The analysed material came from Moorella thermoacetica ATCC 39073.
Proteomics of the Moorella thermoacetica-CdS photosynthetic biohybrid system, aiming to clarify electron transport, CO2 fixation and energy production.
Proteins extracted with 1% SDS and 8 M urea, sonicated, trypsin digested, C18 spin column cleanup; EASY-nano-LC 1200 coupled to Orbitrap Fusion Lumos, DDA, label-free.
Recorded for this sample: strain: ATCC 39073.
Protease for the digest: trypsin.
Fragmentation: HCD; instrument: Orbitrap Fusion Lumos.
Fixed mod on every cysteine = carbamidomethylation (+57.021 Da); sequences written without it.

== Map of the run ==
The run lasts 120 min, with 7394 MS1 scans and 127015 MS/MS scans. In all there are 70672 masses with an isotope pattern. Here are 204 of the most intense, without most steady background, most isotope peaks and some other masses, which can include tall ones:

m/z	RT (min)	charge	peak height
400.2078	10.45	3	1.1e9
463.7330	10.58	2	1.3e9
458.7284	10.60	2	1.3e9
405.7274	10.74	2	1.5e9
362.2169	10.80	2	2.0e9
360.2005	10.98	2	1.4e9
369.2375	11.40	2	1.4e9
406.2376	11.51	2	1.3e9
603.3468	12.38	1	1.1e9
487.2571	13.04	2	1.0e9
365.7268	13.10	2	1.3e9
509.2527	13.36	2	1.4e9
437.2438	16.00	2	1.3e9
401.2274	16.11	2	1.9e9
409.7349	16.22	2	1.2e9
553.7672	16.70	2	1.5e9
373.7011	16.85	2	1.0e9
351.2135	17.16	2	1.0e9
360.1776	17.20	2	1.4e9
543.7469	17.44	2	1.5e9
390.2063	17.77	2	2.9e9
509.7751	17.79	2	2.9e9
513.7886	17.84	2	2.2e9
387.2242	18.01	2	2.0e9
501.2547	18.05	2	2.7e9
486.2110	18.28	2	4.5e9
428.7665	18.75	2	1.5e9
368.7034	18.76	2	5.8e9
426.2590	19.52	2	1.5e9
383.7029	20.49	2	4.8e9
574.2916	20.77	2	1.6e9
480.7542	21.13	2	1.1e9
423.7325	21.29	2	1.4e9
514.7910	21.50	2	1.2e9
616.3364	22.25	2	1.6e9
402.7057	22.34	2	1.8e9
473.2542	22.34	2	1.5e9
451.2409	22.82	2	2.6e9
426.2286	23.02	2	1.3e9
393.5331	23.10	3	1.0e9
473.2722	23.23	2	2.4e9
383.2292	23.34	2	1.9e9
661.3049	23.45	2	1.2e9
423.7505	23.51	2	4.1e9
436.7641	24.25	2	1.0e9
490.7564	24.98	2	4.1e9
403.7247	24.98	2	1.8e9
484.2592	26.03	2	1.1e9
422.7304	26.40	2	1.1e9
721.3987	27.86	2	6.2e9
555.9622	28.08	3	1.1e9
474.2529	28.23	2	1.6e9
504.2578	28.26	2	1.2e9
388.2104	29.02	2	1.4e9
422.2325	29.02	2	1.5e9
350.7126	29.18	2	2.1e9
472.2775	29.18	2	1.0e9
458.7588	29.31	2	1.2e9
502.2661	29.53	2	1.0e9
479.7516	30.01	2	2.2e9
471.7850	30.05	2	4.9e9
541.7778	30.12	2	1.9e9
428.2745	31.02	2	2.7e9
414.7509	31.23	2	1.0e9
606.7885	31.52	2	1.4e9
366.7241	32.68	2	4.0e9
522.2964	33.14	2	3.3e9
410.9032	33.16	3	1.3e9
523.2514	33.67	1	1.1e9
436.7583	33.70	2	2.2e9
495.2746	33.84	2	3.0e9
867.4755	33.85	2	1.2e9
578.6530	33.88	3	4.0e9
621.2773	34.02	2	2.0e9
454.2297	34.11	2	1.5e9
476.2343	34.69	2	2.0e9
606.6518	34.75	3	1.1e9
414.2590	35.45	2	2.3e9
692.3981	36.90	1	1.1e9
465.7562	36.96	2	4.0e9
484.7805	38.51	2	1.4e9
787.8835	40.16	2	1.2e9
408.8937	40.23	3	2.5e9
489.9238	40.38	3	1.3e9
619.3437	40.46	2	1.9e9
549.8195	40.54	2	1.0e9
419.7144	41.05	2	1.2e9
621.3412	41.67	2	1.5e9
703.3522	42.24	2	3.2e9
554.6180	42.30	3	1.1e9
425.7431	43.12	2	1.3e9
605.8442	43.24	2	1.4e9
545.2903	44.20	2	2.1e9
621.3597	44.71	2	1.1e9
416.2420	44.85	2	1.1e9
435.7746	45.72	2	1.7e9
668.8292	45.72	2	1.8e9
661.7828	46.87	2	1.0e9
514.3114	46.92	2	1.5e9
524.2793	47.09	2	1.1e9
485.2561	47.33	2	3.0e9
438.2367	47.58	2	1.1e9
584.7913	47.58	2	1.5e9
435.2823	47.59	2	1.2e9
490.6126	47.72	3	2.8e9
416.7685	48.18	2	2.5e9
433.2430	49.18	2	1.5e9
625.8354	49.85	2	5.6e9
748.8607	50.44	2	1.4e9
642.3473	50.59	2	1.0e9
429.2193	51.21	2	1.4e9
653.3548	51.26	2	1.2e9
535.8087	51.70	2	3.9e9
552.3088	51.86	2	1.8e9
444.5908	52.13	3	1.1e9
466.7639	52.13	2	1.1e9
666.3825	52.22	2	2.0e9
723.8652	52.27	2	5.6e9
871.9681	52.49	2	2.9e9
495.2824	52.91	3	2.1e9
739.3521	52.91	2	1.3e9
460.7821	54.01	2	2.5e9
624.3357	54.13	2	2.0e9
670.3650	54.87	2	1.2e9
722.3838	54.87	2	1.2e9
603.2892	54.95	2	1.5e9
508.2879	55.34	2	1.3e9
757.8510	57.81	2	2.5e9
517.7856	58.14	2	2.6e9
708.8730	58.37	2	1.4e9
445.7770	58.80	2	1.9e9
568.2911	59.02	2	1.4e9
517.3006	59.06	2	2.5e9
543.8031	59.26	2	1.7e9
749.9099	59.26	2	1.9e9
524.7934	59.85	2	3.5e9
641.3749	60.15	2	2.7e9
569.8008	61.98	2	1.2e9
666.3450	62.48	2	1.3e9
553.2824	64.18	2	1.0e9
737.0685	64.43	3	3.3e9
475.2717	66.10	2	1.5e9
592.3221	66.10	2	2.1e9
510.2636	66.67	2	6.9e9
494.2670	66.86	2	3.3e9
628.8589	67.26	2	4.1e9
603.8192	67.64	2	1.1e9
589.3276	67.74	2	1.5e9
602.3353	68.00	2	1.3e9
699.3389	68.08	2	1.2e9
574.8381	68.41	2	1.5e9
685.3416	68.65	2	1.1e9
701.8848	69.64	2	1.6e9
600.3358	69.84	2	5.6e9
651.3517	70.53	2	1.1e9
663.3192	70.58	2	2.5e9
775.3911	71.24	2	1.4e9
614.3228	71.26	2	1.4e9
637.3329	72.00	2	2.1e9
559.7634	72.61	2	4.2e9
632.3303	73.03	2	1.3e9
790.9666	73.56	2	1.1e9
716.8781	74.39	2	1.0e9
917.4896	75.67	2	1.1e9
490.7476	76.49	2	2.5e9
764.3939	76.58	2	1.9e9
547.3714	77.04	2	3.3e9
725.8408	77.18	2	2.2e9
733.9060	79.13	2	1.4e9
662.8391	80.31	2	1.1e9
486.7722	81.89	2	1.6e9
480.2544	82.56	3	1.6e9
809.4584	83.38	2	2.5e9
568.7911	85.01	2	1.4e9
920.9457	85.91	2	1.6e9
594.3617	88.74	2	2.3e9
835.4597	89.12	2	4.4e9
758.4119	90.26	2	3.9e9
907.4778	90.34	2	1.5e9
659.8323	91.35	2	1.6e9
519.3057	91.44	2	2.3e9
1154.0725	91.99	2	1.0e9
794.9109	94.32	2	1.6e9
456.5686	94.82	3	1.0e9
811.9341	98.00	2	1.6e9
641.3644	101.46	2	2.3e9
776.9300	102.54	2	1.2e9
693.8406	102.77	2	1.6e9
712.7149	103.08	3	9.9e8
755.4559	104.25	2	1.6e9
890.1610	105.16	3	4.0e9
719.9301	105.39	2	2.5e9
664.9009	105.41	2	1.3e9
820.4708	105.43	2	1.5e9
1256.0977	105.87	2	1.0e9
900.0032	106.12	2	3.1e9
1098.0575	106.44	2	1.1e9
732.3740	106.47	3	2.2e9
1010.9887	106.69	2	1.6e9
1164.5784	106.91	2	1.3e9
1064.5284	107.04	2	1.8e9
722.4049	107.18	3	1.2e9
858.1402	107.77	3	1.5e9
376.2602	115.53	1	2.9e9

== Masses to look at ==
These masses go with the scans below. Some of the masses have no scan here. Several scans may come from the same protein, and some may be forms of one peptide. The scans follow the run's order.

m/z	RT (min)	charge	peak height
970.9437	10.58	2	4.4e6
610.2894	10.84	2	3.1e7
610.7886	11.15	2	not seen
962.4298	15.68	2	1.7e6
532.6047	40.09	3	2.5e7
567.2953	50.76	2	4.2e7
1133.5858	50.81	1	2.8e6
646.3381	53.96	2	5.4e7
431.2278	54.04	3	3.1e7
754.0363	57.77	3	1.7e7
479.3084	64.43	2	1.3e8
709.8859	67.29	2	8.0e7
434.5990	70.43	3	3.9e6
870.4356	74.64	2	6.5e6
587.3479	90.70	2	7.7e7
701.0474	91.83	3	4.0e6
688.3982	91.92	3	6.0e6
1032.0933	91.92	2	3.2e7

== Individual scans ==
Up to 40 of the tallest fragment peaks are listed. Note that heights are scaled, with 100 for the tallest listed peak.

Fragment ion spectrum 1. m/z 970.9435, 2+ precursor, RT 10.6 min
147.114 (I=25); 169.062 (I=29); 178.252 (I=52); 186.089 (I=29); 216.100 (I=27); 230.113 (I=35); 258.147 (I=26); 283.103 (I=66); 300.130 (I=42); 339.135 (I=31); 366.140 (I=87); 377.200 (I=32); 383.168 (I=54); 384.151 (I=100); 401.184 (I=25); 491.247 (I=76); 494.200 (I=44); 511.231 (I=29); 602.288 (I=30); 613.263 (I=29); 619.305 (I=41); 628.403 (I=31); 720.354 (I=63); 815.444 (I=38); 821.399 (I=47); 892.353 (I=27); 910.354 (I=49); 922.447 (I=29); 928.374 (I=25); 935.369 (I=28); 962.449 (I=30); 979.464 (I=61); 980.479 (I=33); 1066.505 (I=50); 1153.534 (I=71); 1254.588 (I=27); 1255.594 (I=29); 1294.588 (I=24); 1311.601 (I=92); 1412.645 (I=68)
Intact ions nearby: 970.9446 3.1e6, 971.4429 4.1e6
Proposed peptide: QGNTQTGTSSGTTTQNTEK
Match confidence: 99%
Fragment ions: 384.151 -> b4-NH3; 1311.601 -> y13; 491.247 -> y4; 1153.534 -> y11; 1412.645 -> y14; 283.103 -> b3-NH3; 720.354 -> y6; 979.464 -> y9; 383.168 -> b4-H2O; 1066.505 -> y10; 821.399 -> y7; 300.130 -> b3; 619.305 -> y5; 230.113 -> internal TQ; 377.200 -> y3; 602.288 -> y5-NH3; 962.449 -> y9-NH3; 613.263 -> b6-NH3; 511.231 -> b5-H2O; 922.447 -> y8; 1255.594 -> y12 isotope; 169.062 -> b2-NH3; 186.089 -> b2; 216.100 -> internal NT; 1254.588 -> y12; 258.147 -> y2-H2O; 147.114 -> y1; 401.184 -> b4; 1294.588 -> y13-NH3

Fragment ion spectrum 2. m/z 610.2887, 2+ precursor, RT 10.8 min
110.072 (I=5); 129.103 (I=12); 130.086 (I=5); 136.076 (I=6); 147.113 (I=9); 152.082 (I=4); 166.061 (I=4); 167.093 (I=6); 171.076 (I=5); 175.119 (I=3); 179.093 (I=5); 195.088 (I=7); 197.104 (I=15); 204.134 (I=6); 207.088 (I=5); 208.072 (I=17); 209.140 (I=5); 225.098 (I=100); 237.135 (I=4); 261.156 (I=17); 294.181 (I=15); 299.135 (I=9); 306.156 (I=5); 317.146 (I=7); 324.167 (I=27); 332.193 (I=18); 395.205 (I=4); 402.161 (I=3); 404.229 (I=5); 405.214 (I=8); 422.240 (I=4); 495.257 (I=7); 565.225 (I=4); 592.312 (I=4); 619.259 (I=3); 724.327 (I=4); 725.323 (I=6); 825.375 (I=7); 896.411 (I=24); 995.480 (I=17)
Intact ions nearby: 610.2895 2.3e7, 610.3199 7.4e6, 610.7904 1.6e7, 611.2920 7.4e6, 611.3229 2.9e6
Proposed peptide: SHVATDNYAGGK
Match confidence: 99%
Fragment ions: 225.098 -> b2; 324.167 -> b3; 896.411 -> y9; 332.193 -> y4; 261.156 -> y3; 995.480 -> y10; 197.104 -> a2; 129.103 -> y1-H2O; 147.113 -> y1; 825.375 -> y8; 495.257 -> y5; 204.134 -> y2; 136.076 -> immonium Y; 725.323 -> b7; 207.088 -> b2-H2O; 110.072 -> immonium H; 306.156 -> b3-H2O; 130.086 -> y1-NH3; 209.140 -> internal HV-CO; 724.327 -> y7; 395.205 -> b4; 237.135 -> internal HV; 402.161 -> internal ATDN

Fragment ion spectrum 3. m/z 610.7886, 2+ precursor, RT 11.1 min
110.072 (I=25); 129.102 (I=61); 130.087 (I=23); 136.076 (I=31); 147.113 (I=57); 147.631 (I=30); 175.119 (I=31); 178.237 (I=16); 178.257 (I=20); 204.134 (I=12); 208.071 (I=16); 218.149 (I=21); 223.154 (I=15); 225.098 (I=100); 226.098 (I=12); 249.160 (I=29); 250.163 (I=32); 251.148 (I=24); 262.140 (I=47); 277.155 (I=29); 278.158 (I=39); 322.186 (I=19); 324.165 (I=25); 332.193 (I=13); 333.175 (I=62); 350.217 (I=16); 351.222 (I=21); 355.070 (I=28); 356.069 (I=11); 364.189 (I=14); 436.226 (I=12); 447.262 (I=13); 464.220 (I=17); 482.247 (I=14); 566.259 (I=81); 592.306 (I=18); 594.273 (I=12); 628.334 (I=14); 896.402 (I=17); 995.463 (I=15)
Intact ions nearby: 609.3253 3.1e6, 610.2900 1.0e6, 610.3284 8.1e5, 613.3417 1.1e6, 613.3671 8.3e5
Proposed peptide: SHVATDNYAGGK as its M+1 isotope
Match confidence: 80%
Fragment ions: 225.098 -> b2; 129.102 -> y1-H2O; 147.113 -> y1; 136.076 -> immonium Y; 324.165 -> b3; 110.072 -> immonium H; 130.087 -> y1-NH3; 896.402 -> y9; 995.463 -> y10; 332.193 -> y4; 204.134 -> y2

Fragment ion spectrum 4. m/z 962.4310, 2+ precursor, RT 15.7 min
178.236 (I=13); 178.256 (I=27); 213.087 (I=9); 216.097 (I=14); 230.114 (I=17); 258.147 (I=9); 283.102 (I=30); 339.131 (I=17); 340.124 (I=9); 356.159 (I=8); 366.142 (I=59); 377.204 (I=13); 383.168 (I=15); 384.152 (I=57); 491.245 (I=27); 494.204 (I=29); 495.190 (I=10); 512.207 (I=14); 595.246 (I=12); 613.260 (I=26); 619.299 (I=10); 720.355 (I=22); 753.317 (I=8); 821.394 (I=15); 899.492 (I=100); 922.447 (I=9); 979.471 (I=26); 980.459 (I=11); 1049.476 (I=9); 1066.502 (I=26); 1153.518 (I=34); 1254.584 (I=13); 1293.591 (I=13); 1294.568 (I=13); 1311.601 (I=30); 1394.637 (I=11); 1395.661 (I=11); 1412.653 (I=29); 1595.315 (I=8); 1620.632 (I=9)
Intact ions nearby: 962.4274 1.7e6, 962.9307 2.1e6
Against scan 1, this peptide measures about 17.02 Da lighter. The peaks in common include scan 1's y7, y8, y9, y10, y11, y12, y13 and y14. Moved by the same mass: that scan's b3 to 283.102, b4 to 384.152.
Proposed peptide: [-17.0265]-QGNTQTGTSSGTTTQNTEK
Match confidence: 99%
Fragment ions: 366.142 -> b4-H2O; 384.152 -> b4; 1153.518 -> y11; 283.102 -> b3; 1311.601 -> y13; 494.204 -> b5-H2O; 1412.653 -> y14; 491.245 -> y4; 1066.502 -> y10; 613.260 -> b6; 979.471 -> y9; 720.355 -> y6; 230.114 -> internal TQ; 821.394 -> y7; 512.207 -> b5; 216.097 -> internal NT; 1294.568 -> y13-NH3; 1293.591 -> y13-H2O; 377.204 -> y3; 1254.584 -> y12; 595.246 -> b6-H2O; 1394.637 -> y14-H2O; 495.190 -> b5-NH3; 619.299 -> y5; 922.447 -> y8; 258.147 -> y2-H2O; 1049.476 -> y10-NH3; 753.317 -> b8-H2O; 356.159 -> a4

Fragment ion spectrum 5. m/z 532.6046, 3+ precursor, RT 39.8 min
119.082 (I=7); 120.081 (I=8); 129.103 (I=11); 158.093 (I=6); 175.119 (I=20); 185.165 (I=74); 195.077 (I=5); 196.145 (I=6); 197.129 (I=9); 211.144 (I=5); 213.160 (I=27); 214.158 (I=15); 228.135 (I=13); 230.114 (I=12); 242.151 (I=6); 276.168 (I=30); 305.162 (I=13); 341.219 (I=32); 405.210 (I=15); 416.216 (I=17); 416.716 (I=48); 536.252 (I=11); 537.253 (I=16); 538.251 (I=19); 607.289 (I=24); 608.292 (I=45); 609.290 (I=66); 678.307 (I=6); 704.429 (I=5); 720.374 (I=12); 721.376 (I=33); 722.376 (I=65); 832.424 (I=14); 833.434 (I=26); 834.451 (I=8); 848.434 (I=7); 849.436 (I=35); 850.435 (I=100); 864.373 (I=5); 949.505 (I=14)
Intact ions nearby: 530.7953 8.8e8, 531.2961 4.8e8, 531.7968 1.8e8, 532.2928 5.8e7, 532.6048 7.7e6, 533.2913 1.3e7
Proposed peptide: FKPIIMDASQDSNK as its M+2 isotope
Match confidence: 60%
Fragment ions: 276.168 -> b2; 129.103 -> y1-H2O; 120.081 -> immonium F; 678.307 -> y6; 864.373 -> y8

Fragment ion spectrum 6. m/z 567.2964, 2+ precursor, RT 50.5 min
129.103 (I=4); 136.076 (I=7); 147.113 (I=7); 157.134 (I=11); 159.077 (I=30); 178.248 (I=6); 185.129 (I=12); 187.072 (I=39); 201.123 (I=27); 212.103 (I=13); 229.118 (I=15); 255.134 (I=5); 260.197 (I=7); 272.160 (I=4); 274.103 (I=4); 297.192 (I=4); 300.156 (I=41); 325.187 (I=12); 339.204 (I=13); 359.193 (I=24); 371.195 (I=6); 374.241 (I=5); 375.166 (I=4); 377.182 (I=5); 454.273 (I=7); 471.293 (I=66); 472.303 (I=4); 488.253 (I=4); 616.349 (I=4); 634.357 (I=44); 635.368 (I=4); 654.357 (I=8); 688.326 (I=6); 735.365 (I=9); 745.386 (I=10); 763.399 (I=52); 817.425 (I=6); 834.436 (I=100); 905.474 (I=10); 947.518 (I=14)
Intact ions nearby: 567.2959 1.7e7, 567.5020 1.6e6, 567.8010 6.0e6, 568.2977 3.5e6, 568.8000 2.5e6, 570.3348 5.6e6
Proposed peptide: DALAEYPNIK
Match confidence: 99%
Fragment ions: 834.436 -> y7; 471.293 -> y4; 763.399 -> y6; 634.357 -> y5; 300.156 -> b3; 187.072 -> b2; 159.077 -> a2; 947.518 -> y8; 212.103 -> internal PN; 325.187 -> internal PNI; 185.129 -> internal AL; 157.134 -> internal AL-CO; 745.386 -> y6-H2O; 147.113 -> y1; 136.076 -> immonium Y; 260.197 -> y2; 371.195 -> b4; 374.241 -> y3; 488.253 -> internal YPNI; 129.103 -> y1-H2O; 272.160 -> a3; 375.166 -> internal YPN

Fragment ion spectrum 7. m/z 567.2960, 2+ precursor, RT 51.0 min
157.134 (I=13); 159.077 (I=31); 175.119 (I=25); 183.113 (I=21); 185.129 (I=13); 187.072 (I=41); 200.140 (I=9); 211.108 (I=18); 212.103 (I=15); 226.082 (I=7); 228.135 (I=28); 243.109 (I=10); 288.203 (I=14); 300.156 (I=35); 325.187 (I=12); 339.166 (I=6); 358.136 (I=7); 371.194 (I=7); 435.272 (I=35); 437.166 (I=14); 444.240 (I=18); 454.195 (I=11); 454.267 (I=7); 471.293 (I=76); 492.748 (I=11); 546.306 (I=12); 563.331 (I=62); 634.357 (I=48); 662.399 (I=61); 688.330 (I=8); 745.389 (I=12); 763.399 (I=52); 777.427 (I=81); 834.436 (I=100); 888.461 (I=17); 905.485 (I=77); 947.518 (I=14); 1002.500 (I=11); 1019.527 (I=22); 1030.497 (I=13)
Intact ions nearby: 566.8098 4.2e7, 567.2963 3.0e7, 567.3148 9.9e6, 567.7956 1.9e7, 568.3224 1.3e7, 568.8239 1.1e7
The same precursor as scan 6 and at about the same time. Recurring here: scan 6's b2, b3, b4, y4, y5, y6, y7 and y8.
Proposed peptide: DALAEYPNIK
Match confidence: 99%
Fragment ions: 834.436 -> y7; 471.293 -> y4; 763.399 -> y6; 634.357 -> y5; 187.072 -> b2; 300.156 -> b3; 159.077 -> a2; 947.518 -> y8; 325.187 -> internal PNI; 745.389 -> y6-H2O; 454.267 -> y4-NH3; 371.194 -> b4
Probably mixed in: LNQDVQFLR, 2+, precursor 566.81. Ions: 175.119 -> y1; 228.135 -> b2; 288.203 -> y2; 435.272 -> y3; 563.331 -> y4; 662.399 -> y5; 777.427 -> y6; 905.485 -> y7; 1019.527 -> y8

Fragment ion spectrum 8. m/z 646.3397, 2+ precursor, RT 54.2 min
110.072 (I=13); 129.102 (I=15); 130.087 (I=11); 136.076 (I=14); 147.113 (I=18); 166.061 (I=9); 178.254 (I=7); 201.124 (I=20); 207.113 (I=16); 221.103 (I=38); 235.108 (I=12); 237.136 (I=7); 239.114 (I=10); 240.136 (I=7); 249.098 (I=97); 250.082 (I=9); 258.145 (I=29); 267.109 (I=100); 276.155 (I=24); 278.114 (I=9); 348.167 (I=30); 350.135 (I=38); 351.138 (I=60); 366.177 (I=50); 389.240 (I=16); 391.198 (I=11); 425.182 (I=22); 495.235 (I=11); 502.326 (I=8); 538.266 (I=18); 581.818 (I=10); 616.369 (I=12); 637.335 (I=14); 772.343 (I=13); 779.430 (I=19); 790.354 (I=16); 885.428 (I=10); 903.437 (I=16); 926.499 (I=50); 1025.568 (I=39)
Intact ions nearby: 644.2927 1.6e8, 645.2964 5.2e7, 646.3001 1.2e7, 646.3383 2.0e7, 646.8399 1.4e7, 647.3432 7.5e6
Proposed peptide: EHVFYNLIEK
Match confidence: 99%
Fragment ions: 267.109 -> b2; 249.098 -> b2-H2O; 926.499 -> y7; 366.177 -> b3; 1025.568 -> y8; 348.167 -> b3-H2O; 258.145 -> y2-H2O; 276.155 -> y2; 425.182 -> internal FYN; 779.430 -> y6; 538.266 -> internal FYNL; 147.113 -> y1; 903.437 -> b7; 389.240 -> y3; 790.354 -> b6; 129.102 -> y1-H2O; 637.335 -> precursor-H2O^2; 136.076 -> immonium Y; 772.343 -> b6-H2O; 110.072 -> immonium H; 616.369 -> y5; 130.087 -> y1-NH3; 495.235 -> b4-H2O; 391.198 -> internal YNL; 885.428 -> b7-H2O; 239.114 -> a2; 581.818 -> y9^2; 278.114 -> internal YN; 502.326 -> y4; 237.136 -> internal HV

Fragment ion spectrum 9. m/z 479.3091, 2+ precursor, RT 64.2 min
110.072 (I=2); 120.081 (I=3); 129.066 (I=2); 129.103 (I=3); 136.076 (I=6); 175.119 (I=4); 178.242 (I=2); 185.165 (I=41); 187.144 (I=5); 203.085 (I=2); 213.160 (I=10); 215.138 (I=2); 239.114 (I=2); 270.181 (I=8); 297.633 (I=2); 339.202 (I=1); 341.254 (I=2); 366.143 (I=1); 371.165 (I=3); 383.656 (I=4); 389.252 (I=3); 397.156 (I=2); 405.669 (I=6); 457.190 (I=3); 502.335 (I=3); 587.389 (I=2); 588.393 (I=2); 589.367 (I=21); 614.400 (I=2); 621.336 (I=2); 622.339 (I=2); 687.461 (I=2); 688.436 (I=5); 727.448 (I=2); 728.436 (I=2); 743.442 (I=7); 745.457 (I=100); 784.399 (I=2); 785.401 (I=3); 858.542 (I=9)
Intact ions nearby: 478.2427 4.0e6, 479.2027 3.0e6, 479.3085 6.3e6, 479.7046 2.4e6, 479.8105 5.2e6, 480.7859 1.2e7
Proposed peptide: VIGVSLLTR
Match confidence: 99%
Fragment ions: 745.457 -> y7; 185.165 -> a2; 589.367 -> y5; 213.160 -> b2; 858.542 -> y8; 270.181 -> b3; 688.436 -> y6; 187.144 -> internal LT-CO; 175.119 -> y1; 502.335 -> y4; 389.252 -> y3; 215.138 -> internal LT; 727.448 -> y7-H2O; 728.436 -> y7-NH3

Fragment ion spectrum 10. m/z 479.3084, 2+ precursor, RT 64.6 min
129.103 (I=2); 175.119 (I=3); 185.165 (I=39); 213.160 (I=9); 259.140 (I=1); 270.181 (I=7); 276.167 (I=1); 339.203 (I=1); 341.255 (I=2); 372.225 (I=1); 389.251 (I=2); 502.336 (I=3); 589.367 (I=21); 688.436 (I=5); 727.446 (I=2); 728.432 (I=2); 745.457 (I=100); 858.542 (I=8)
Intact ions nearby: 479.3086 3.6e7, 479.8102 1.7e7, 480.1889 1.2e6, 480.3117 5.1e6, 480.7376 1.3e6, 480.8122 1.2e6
The same precursor as scan 9 and at about the same time. The peaks in common include scan 9's b3, y1, y3, y4, y5, y6, y7 and y8.
Proposed peptide: VIGVSLLTR
Match confidence: 99%
Fragment ions: 745.457 -> y7; 185.165 -> a2; 589.367 -> y5; 213.160 -> b2; 858.542 -> y8; 270.181 -> b3; 688.436 -> y6; 175.119 -> y1; 502.336 -> y4; 389.251 -> y3; 727.446 -> y7-H2O; 728.432 -> y7-NH3; 372.225 -> y3-NH3; 259.140 -> y2-NH3; 276.167 -> y2

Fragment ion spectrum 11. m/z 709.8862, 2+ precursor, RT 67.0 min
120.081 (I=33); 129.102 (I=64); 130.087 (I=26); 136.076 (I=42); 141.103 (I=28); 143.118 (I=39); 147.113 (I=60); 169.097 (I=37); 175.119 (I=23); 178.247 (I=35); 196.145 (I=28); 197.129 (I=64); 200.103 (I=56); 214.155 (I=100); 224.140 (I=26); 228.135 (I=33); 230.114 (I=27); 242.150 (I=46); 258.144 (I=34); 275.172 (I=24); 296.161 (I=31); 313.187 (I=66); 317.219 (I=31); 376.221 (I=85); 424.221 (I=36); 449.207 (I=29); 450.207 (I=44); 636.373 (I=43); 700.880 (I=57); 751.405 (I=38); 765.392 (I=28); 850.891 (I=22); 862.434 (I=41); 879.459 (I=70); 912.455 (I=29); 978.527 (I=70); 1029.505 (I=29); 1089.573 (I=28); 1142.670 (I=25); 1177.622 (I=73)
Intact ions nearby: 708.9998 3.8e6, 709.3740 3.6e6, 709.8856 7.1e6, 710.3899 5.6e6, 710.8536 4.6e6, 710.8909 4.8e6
Proposed peptide: QLAQVQDFITQK
Match confidence: 99%
Fragment ions: 214.155 -> a2; 376.221 -> y3; 1177.622 -> y10; 879.459 -> y7; 978.527 -> y8; 313.187 -> b3; 129.102 -> y1-H2O; 147.113 -> y1; 700.880 -> precursor-H2O^2; 200.103 -> internal AQ; 242.150 -> b2; 636.373 -> y5; 862.434 -> y7-NH3; 751.405 -> y6; 424.221 -> b4-NH3; 258.144 -> y2-NH3; 228.135 -> internal QV; 120.081 -> immonium F; 296.161 -> b3-NH3; 912.455 -> b8-H2O; 765.392 -> b7-H2O; 230.114 -> internal TQ; 130.087 -> y1-NH3; 224.140 -> b2-H2O; 275.172 -> y2

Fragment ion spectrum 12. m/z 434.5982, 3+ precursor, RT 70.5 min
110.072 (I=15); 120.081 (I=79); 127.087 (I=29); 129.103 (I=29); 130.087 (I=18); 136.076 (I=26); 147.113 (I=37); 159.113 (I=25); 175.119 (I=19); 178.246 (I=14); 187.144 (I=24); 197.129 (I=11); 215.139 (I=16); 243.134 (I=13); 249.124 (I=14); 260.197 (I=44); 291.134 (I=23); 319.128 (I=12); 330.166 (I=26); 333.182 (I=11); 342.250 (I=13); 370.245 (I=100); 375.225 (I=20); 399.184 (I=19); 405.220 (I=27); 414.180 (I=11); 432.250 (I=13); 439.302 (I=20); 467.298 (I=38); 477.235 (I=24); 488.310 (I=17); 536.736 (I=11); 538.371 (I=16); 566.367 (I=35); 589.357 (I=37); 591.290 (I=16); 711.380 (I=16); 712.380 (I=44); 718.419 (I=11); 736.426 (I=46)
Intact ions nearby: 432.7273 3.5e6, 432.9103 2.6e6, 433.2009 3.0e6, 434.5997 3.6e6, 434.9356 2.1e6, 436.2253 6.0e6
Proposed peptide: KAGIPVFTIDIK
Match confidence: 99%
Fragment ions: 370.245 -> b4; 120.081 -> b3-H2O^2; 736.426 -> y6; 260.197 -> y2; 467.298 -> b5; 589.357 -> y5; 147.113 -> y1; 566.367 -> b6; 129.103 -> y1-H2O; 330.166 -> internal TID; 187.144 -> internal TI-CO; 477.235 -> internal FTID; 439.302 -> a5; 375.225 -> y3; 130.087 -> y1-NH3; 488.310 -> y4; 215.139 -> internal TI; 538.371 -> a6; 249.124 -> internal FT; 342.250 -> a4; 197.129 -> internal PV; 718.419 -> y6-H2O

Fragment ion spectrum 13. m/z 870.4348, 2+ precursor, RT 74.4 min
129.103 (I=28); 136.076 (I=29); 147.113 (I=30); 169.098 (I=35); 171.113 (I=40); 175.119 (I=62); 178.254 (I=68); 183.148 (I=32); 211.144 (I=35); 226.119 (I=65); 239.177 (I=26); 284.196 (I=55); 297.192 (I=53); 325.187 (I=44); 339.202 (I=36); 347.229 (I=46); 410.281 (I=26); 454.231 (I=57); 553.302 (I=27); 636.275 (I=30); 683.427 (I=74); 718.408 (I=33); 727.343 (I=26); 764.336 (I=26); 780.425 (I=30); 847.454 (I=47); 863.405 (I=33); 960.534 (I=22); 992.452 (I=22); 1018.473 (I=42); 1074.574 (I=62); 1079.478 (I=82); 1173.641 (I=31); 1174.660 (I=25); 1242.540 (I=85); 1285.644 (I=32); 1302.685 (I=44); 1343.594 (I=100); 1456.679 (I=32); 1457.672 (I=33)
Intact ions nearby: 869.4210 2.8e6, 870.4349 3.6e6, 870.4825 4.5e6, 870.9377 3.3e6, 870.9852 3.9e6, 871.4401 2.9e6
Proposed peptide: VAIITYSEVQSCVDR
Match confidence: 99%
Fragment ions: 1343.594 -> y11; 1242.540 -> y10; 1079.478 -> y9; 175.119 -> y1; 284.196 -> b3; 171.113 -> b2; 1457.672 -> y12 isotope; 863.405 -> y7; 1456.679 -> y12; 636.275 -> y5; 136.076 -> immonium Y; 764.336 -> y6; 992.452 -> y8
Probably mixed in: IPAGVEVNIEGNTVTVK, 2+, precursor 870.48. Ions: 147.113 -> y1; 211.144 -> b2; 339.202 -> b4; 347.229 -> y3; 718.408 -> y7; 780.425 -> b8; 847.454 -> y8; 960.534 -> y9; 1074.574 -> y10; 1173.641 -> y11; 1302.685 -> y12

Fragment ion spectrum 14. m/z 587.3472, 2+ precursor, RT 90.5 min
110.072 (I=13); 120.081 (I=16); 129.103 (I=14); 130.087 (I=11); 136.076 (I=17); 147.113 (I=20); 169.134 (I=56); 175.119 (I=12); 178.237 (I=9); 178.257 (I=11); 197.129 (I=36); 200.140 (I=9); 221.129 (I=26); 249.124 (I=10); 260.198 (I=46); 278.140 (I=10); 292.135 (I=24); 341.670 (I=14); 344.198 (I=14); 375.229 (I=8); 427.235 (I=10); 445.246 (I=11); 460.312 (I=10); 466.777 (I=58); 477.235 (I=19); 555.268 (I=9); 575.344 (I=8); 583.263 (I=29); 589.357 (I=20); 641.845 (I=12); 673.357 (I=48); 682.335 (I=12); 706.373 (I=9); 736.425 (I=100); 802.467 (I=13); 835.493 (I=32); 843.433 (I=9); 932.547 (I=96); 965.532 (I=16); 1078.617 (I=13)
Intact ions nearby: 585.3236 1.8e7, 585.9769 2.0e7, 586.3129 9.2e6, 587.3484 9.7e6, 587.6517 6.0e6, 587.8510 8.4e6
Compared with scan 12, the neutral mass is about 128.09 Da lighter. Recurring here: that scan's y1, y2, y3, y5 and y6.
Proposed peptide: AGIPVFTIDIK
Match confidence: 99%
Fragment ions: 736.425 -> y6; 932.547 -> y8; 466.777 -> y8^2; 169.134 -> internal PV-CO; 673.357 -> internal PVFTID; 260.198 -> y2; 197.129 -> internal PV; 835.493 -> y7; 221.129 -> internal FT-CO; 147.113 -> y1; 589.357 -> y5; 477.235 -> internal FTID; 120.081 -> immonium F; 129.103 -> y1-H2O; 344.198 -> internal PVF; 445.246 -> internal PVFT; 130.087 -> y1-NH3; 249.124 -> internal FT; 375.229 -> y3

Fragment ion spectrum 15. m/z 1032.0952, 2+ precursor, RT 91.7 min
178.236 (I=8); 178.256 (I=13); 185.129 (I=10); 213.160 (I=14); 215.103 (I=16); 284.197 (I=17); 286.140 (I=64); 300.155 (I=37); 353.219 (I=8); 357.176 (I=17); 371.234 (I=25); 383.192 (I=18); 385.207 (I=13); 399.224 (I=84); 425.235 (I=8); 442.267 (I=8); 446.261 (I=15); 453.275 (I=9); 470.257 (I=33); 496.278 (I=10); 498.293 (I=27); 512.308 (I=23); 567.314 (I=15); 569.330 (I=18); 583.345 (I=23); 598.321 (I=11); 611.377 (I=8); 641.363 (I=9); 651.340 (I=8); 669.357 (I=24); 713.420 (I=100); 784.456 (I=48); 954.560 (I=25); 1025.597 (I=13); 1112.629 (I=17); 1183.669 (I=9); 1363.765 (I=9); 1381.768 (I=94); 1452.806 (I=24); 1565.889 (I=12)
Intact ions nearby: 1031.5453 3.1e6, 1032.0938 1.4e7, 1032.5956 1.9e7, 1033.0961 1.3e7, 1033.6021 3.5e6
Proposed peptide: VDAIVLAPTASAGIAPAVDLAK
Match confidence: 99%
Fragment ions: 713.420 -> y7; 1381.768 -> y15; 399.224 -> b4; 286.140 -> b3; 784.456 -> y8; 300.155 -> internal DAI; 498.293 -> b5; 954.560 -> y10; 1452.806 -> y16; 383.192 -> internal PAVD; 357.176 -> internal PTAS; 284.197 -> internal AIV; 1112.629 -> y12; 215.103 -> b2; 567.314 -> internal PAVDLA; 446.261 -> y4; 213.160 -> internal IV; 1025.597 -> y11; 1565.889 -> y17; 496.278 -> internal PAVDL; 185.129 -> internal AI; 1183.669 -> y13; 1363.765 -> y15-H2O; 611.377 -> b6; 353.219 -> internal IAPA

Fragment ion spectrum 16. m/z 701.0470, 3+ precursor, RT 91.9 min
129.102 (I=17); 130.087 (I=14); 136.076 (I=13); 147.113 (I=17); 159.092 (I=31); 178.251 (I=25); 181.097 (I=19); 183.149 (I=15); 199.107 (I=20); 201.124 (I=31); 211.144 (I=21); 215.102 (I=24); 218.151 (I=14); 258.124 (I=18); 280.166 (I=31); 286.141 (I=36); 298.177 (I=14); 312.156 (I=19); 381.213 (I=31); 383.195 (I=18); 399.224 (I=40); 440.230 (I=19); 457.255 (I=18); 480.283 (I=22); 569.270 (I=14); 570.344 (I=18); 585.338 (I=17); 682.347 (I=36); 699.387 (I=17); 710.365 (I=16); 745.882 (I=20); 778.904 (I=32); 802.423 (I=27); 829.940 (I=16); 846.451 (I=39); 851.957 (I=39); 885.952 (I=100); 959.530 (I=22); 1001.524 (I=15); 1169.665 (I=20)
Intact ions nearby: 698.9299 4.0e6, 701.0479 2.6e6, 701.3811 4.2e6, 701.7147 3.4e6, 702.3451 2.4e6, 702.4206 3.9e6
Proposed peptide: VDAIVLAPTASAGIAPAVDLAK, carrying a calcium ion in place of two protons (+37.947 Da) at an undetermined site
Match confidence: 40%
Fragment ions: 399.224 -> b4; 851.957 -> y18^2; 286.141 -> b3; 201.124 -> y2-NH3; 381.213 -> b4-H2O; 802.423 -> y17^2; 215.102 -> b2; 480.283 -> b5-H2O; 745.882 -> y16^2; 147.113 -> y1; 129.102 -> y1-H2O; 710.365 -> y15^2; 1001.524 -> y21^2; 130.087 -> y1-NH3; 218.151 -> y2

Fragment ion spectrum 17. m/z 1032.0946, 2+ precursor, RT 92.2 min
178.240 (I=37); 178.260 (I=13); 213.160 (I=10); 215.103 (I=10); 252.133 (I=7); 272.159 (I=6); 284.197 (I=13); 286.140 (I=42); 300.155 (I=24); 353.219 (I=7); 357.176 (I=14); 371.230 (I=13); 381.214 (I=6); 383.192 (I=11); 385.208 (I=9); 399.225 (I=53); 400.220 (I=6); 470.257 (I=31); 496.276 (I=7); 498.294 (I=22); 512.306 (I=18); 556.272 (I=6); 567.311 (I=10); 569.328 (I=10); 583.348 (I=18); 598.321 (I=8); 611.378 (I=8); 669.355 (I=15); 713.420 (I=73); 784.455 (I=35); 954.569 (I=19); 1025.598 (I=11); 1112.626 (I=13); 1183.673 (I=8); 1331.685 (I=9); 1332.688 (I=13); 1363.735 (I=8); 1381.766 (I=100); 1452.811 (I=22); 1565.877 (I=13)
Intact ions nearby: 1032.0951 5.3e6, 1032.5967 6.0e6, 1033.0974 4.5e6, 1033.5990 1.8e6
Same precursor as scan 15. Shared peaks include that scan's y8, y10, y11, y12, y13, y15, y16 and y17.
Proposed peptide: VDAIVLAPTASAGIAPAVDLAK
Match confidence: 99%
Fragment ions: 1381.766 -> y15; 713.420 -> y7; 399.225 -> b4; 286.140 -> b3; 784.455 -> y8; 300.155 -> internal DAI; 1452.811 -> y16; 498.294 -> b5; 954.569 -> y10; 357.176 -> internal PTAS; 1112.626 -> y12; 1565.877 -> y17; 284.197 -> internal AIV; 371.230 -> a4; 383.192 -> internal PAVD; 1025.598 -> y11; 567.311 -> internal PAVDLA; 215.103 -> b2; 213.160 -> internal IV; 611.378 -> b6; 1183.673 -> y13; 353.219 -> internal IAPA; 496.276 -> internal PAVDL; 381.214 -> b4-H2O

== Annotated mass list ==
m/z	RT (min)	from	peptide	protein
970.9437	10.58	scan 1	QGNTQTGTSSGTTTQNTEK	Monosaccharide ABC transporter substrate-binding protein, CUT2 family (Q2RKU7)
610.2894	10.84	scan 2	SHVATDNYAGGK	Monosaccharide ABC transporter substrate-binding protein, CUT2 family (Q2RKU7)
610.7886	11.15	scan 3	SHVATDNYAGGK as its M+1 isotope (uncertain)	Monosaccharide ABC transporter substrate-binding protein, CUT2 family (Q2RKU7), if the peptide is right
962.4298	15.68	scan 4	[-17.0265]-QGNTQTGTSSGTTTQNTEK	Monosaccharide ABC transporter substrate-binding protein, CUT2 family (Q2RKU7)
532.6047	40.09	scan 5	FKPIIMDASQDSNK as its M+2 isotope (uncertain)	Monosaccharide ABC transporter substrate-binding protein, CUT2 family (Q2RKU7), if the peptide is right
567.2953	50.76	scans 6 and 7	DALAEYPNIK	Monosaccharide ABC transporter substrate-binding protein, CUT2 family (Q2RKU7)
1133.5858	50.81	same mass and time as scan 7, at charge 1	DALAEYPNIK	Monosaccharide ABC transporter substrate-binding protein, CUT2 family (Q2RKU7)
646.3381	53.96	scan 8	EHVFYNLIEK	Monosaccharide ABC transporter substrate-binding protein, CUT2 family (Q2RKU7)
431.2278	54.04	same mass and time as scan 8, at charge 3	EHVFYNLIEK	Monosaccharide ABC transporter substrate-binding protein, CUT2 family (Q2RKU7)
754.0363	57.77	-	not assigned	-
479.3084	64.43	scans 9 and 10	VIGVSLLTR	Monosaccharide ABC transporter substrate-binding protein, CUT2 family (Q2RKU7)
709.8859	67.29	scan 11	QLAQVQDFITQK	Monosaccharide ABC transporter substrate-binding protein, CUT2 family (Q2RKU7)
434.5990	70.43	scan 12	KAGIPVFTIDIK	Monosaccharide ABC transporter substrate-binding protein, CUT2 family (Q2RKU7)
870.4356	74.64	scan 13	VAIITYSEVQSCVDR	Monosaccharide ABC transporter substrate-binding protein, CUT2 family (Q2RKU7)
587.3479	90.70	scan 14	AGIPVFTIDIK	Monosaccharide ABC transporter substrate-binding protein, CUT2 family (Q2RKU7)
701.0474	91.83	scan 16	VDAIVLAPTASAGIAPAVDLAK with a calcium ion in place of two protons (+37.947 Da); the site is not settled (only a guess)	Monosaccharide ABC transporter substrate-binding protein, CUT2 family (Q2RKU7), if the peptide is right
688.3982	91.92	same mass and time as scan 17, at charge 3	VDAIVLAPTASAGIAPAVDLAK	Monosaccharide ABC transporter substrate-binding protein, CUT2 family (Q2RKU7)
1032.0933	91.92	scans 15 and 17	VDAIVLAPTASAGIAPAVDLAK	Monosaccharide ABC transporter substrate-binding protein, CUT2 family (Q2RKU7)

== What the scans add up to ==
- Scans 1, 2, 4, 6, 7, 8, 9, 10, 11, 12, 13, 14, 15 and 17: 10 peptides of Monosaccharide ABC transporter substrate-binding protein, CUT2 family (Moth_0612, Q2RKU7). These scans cover residues 32-50, 55-73, 98-143, 150-161, 178-192 and 198-207 of its 326 residues. Scans 3, 5 and 16 may belong here too.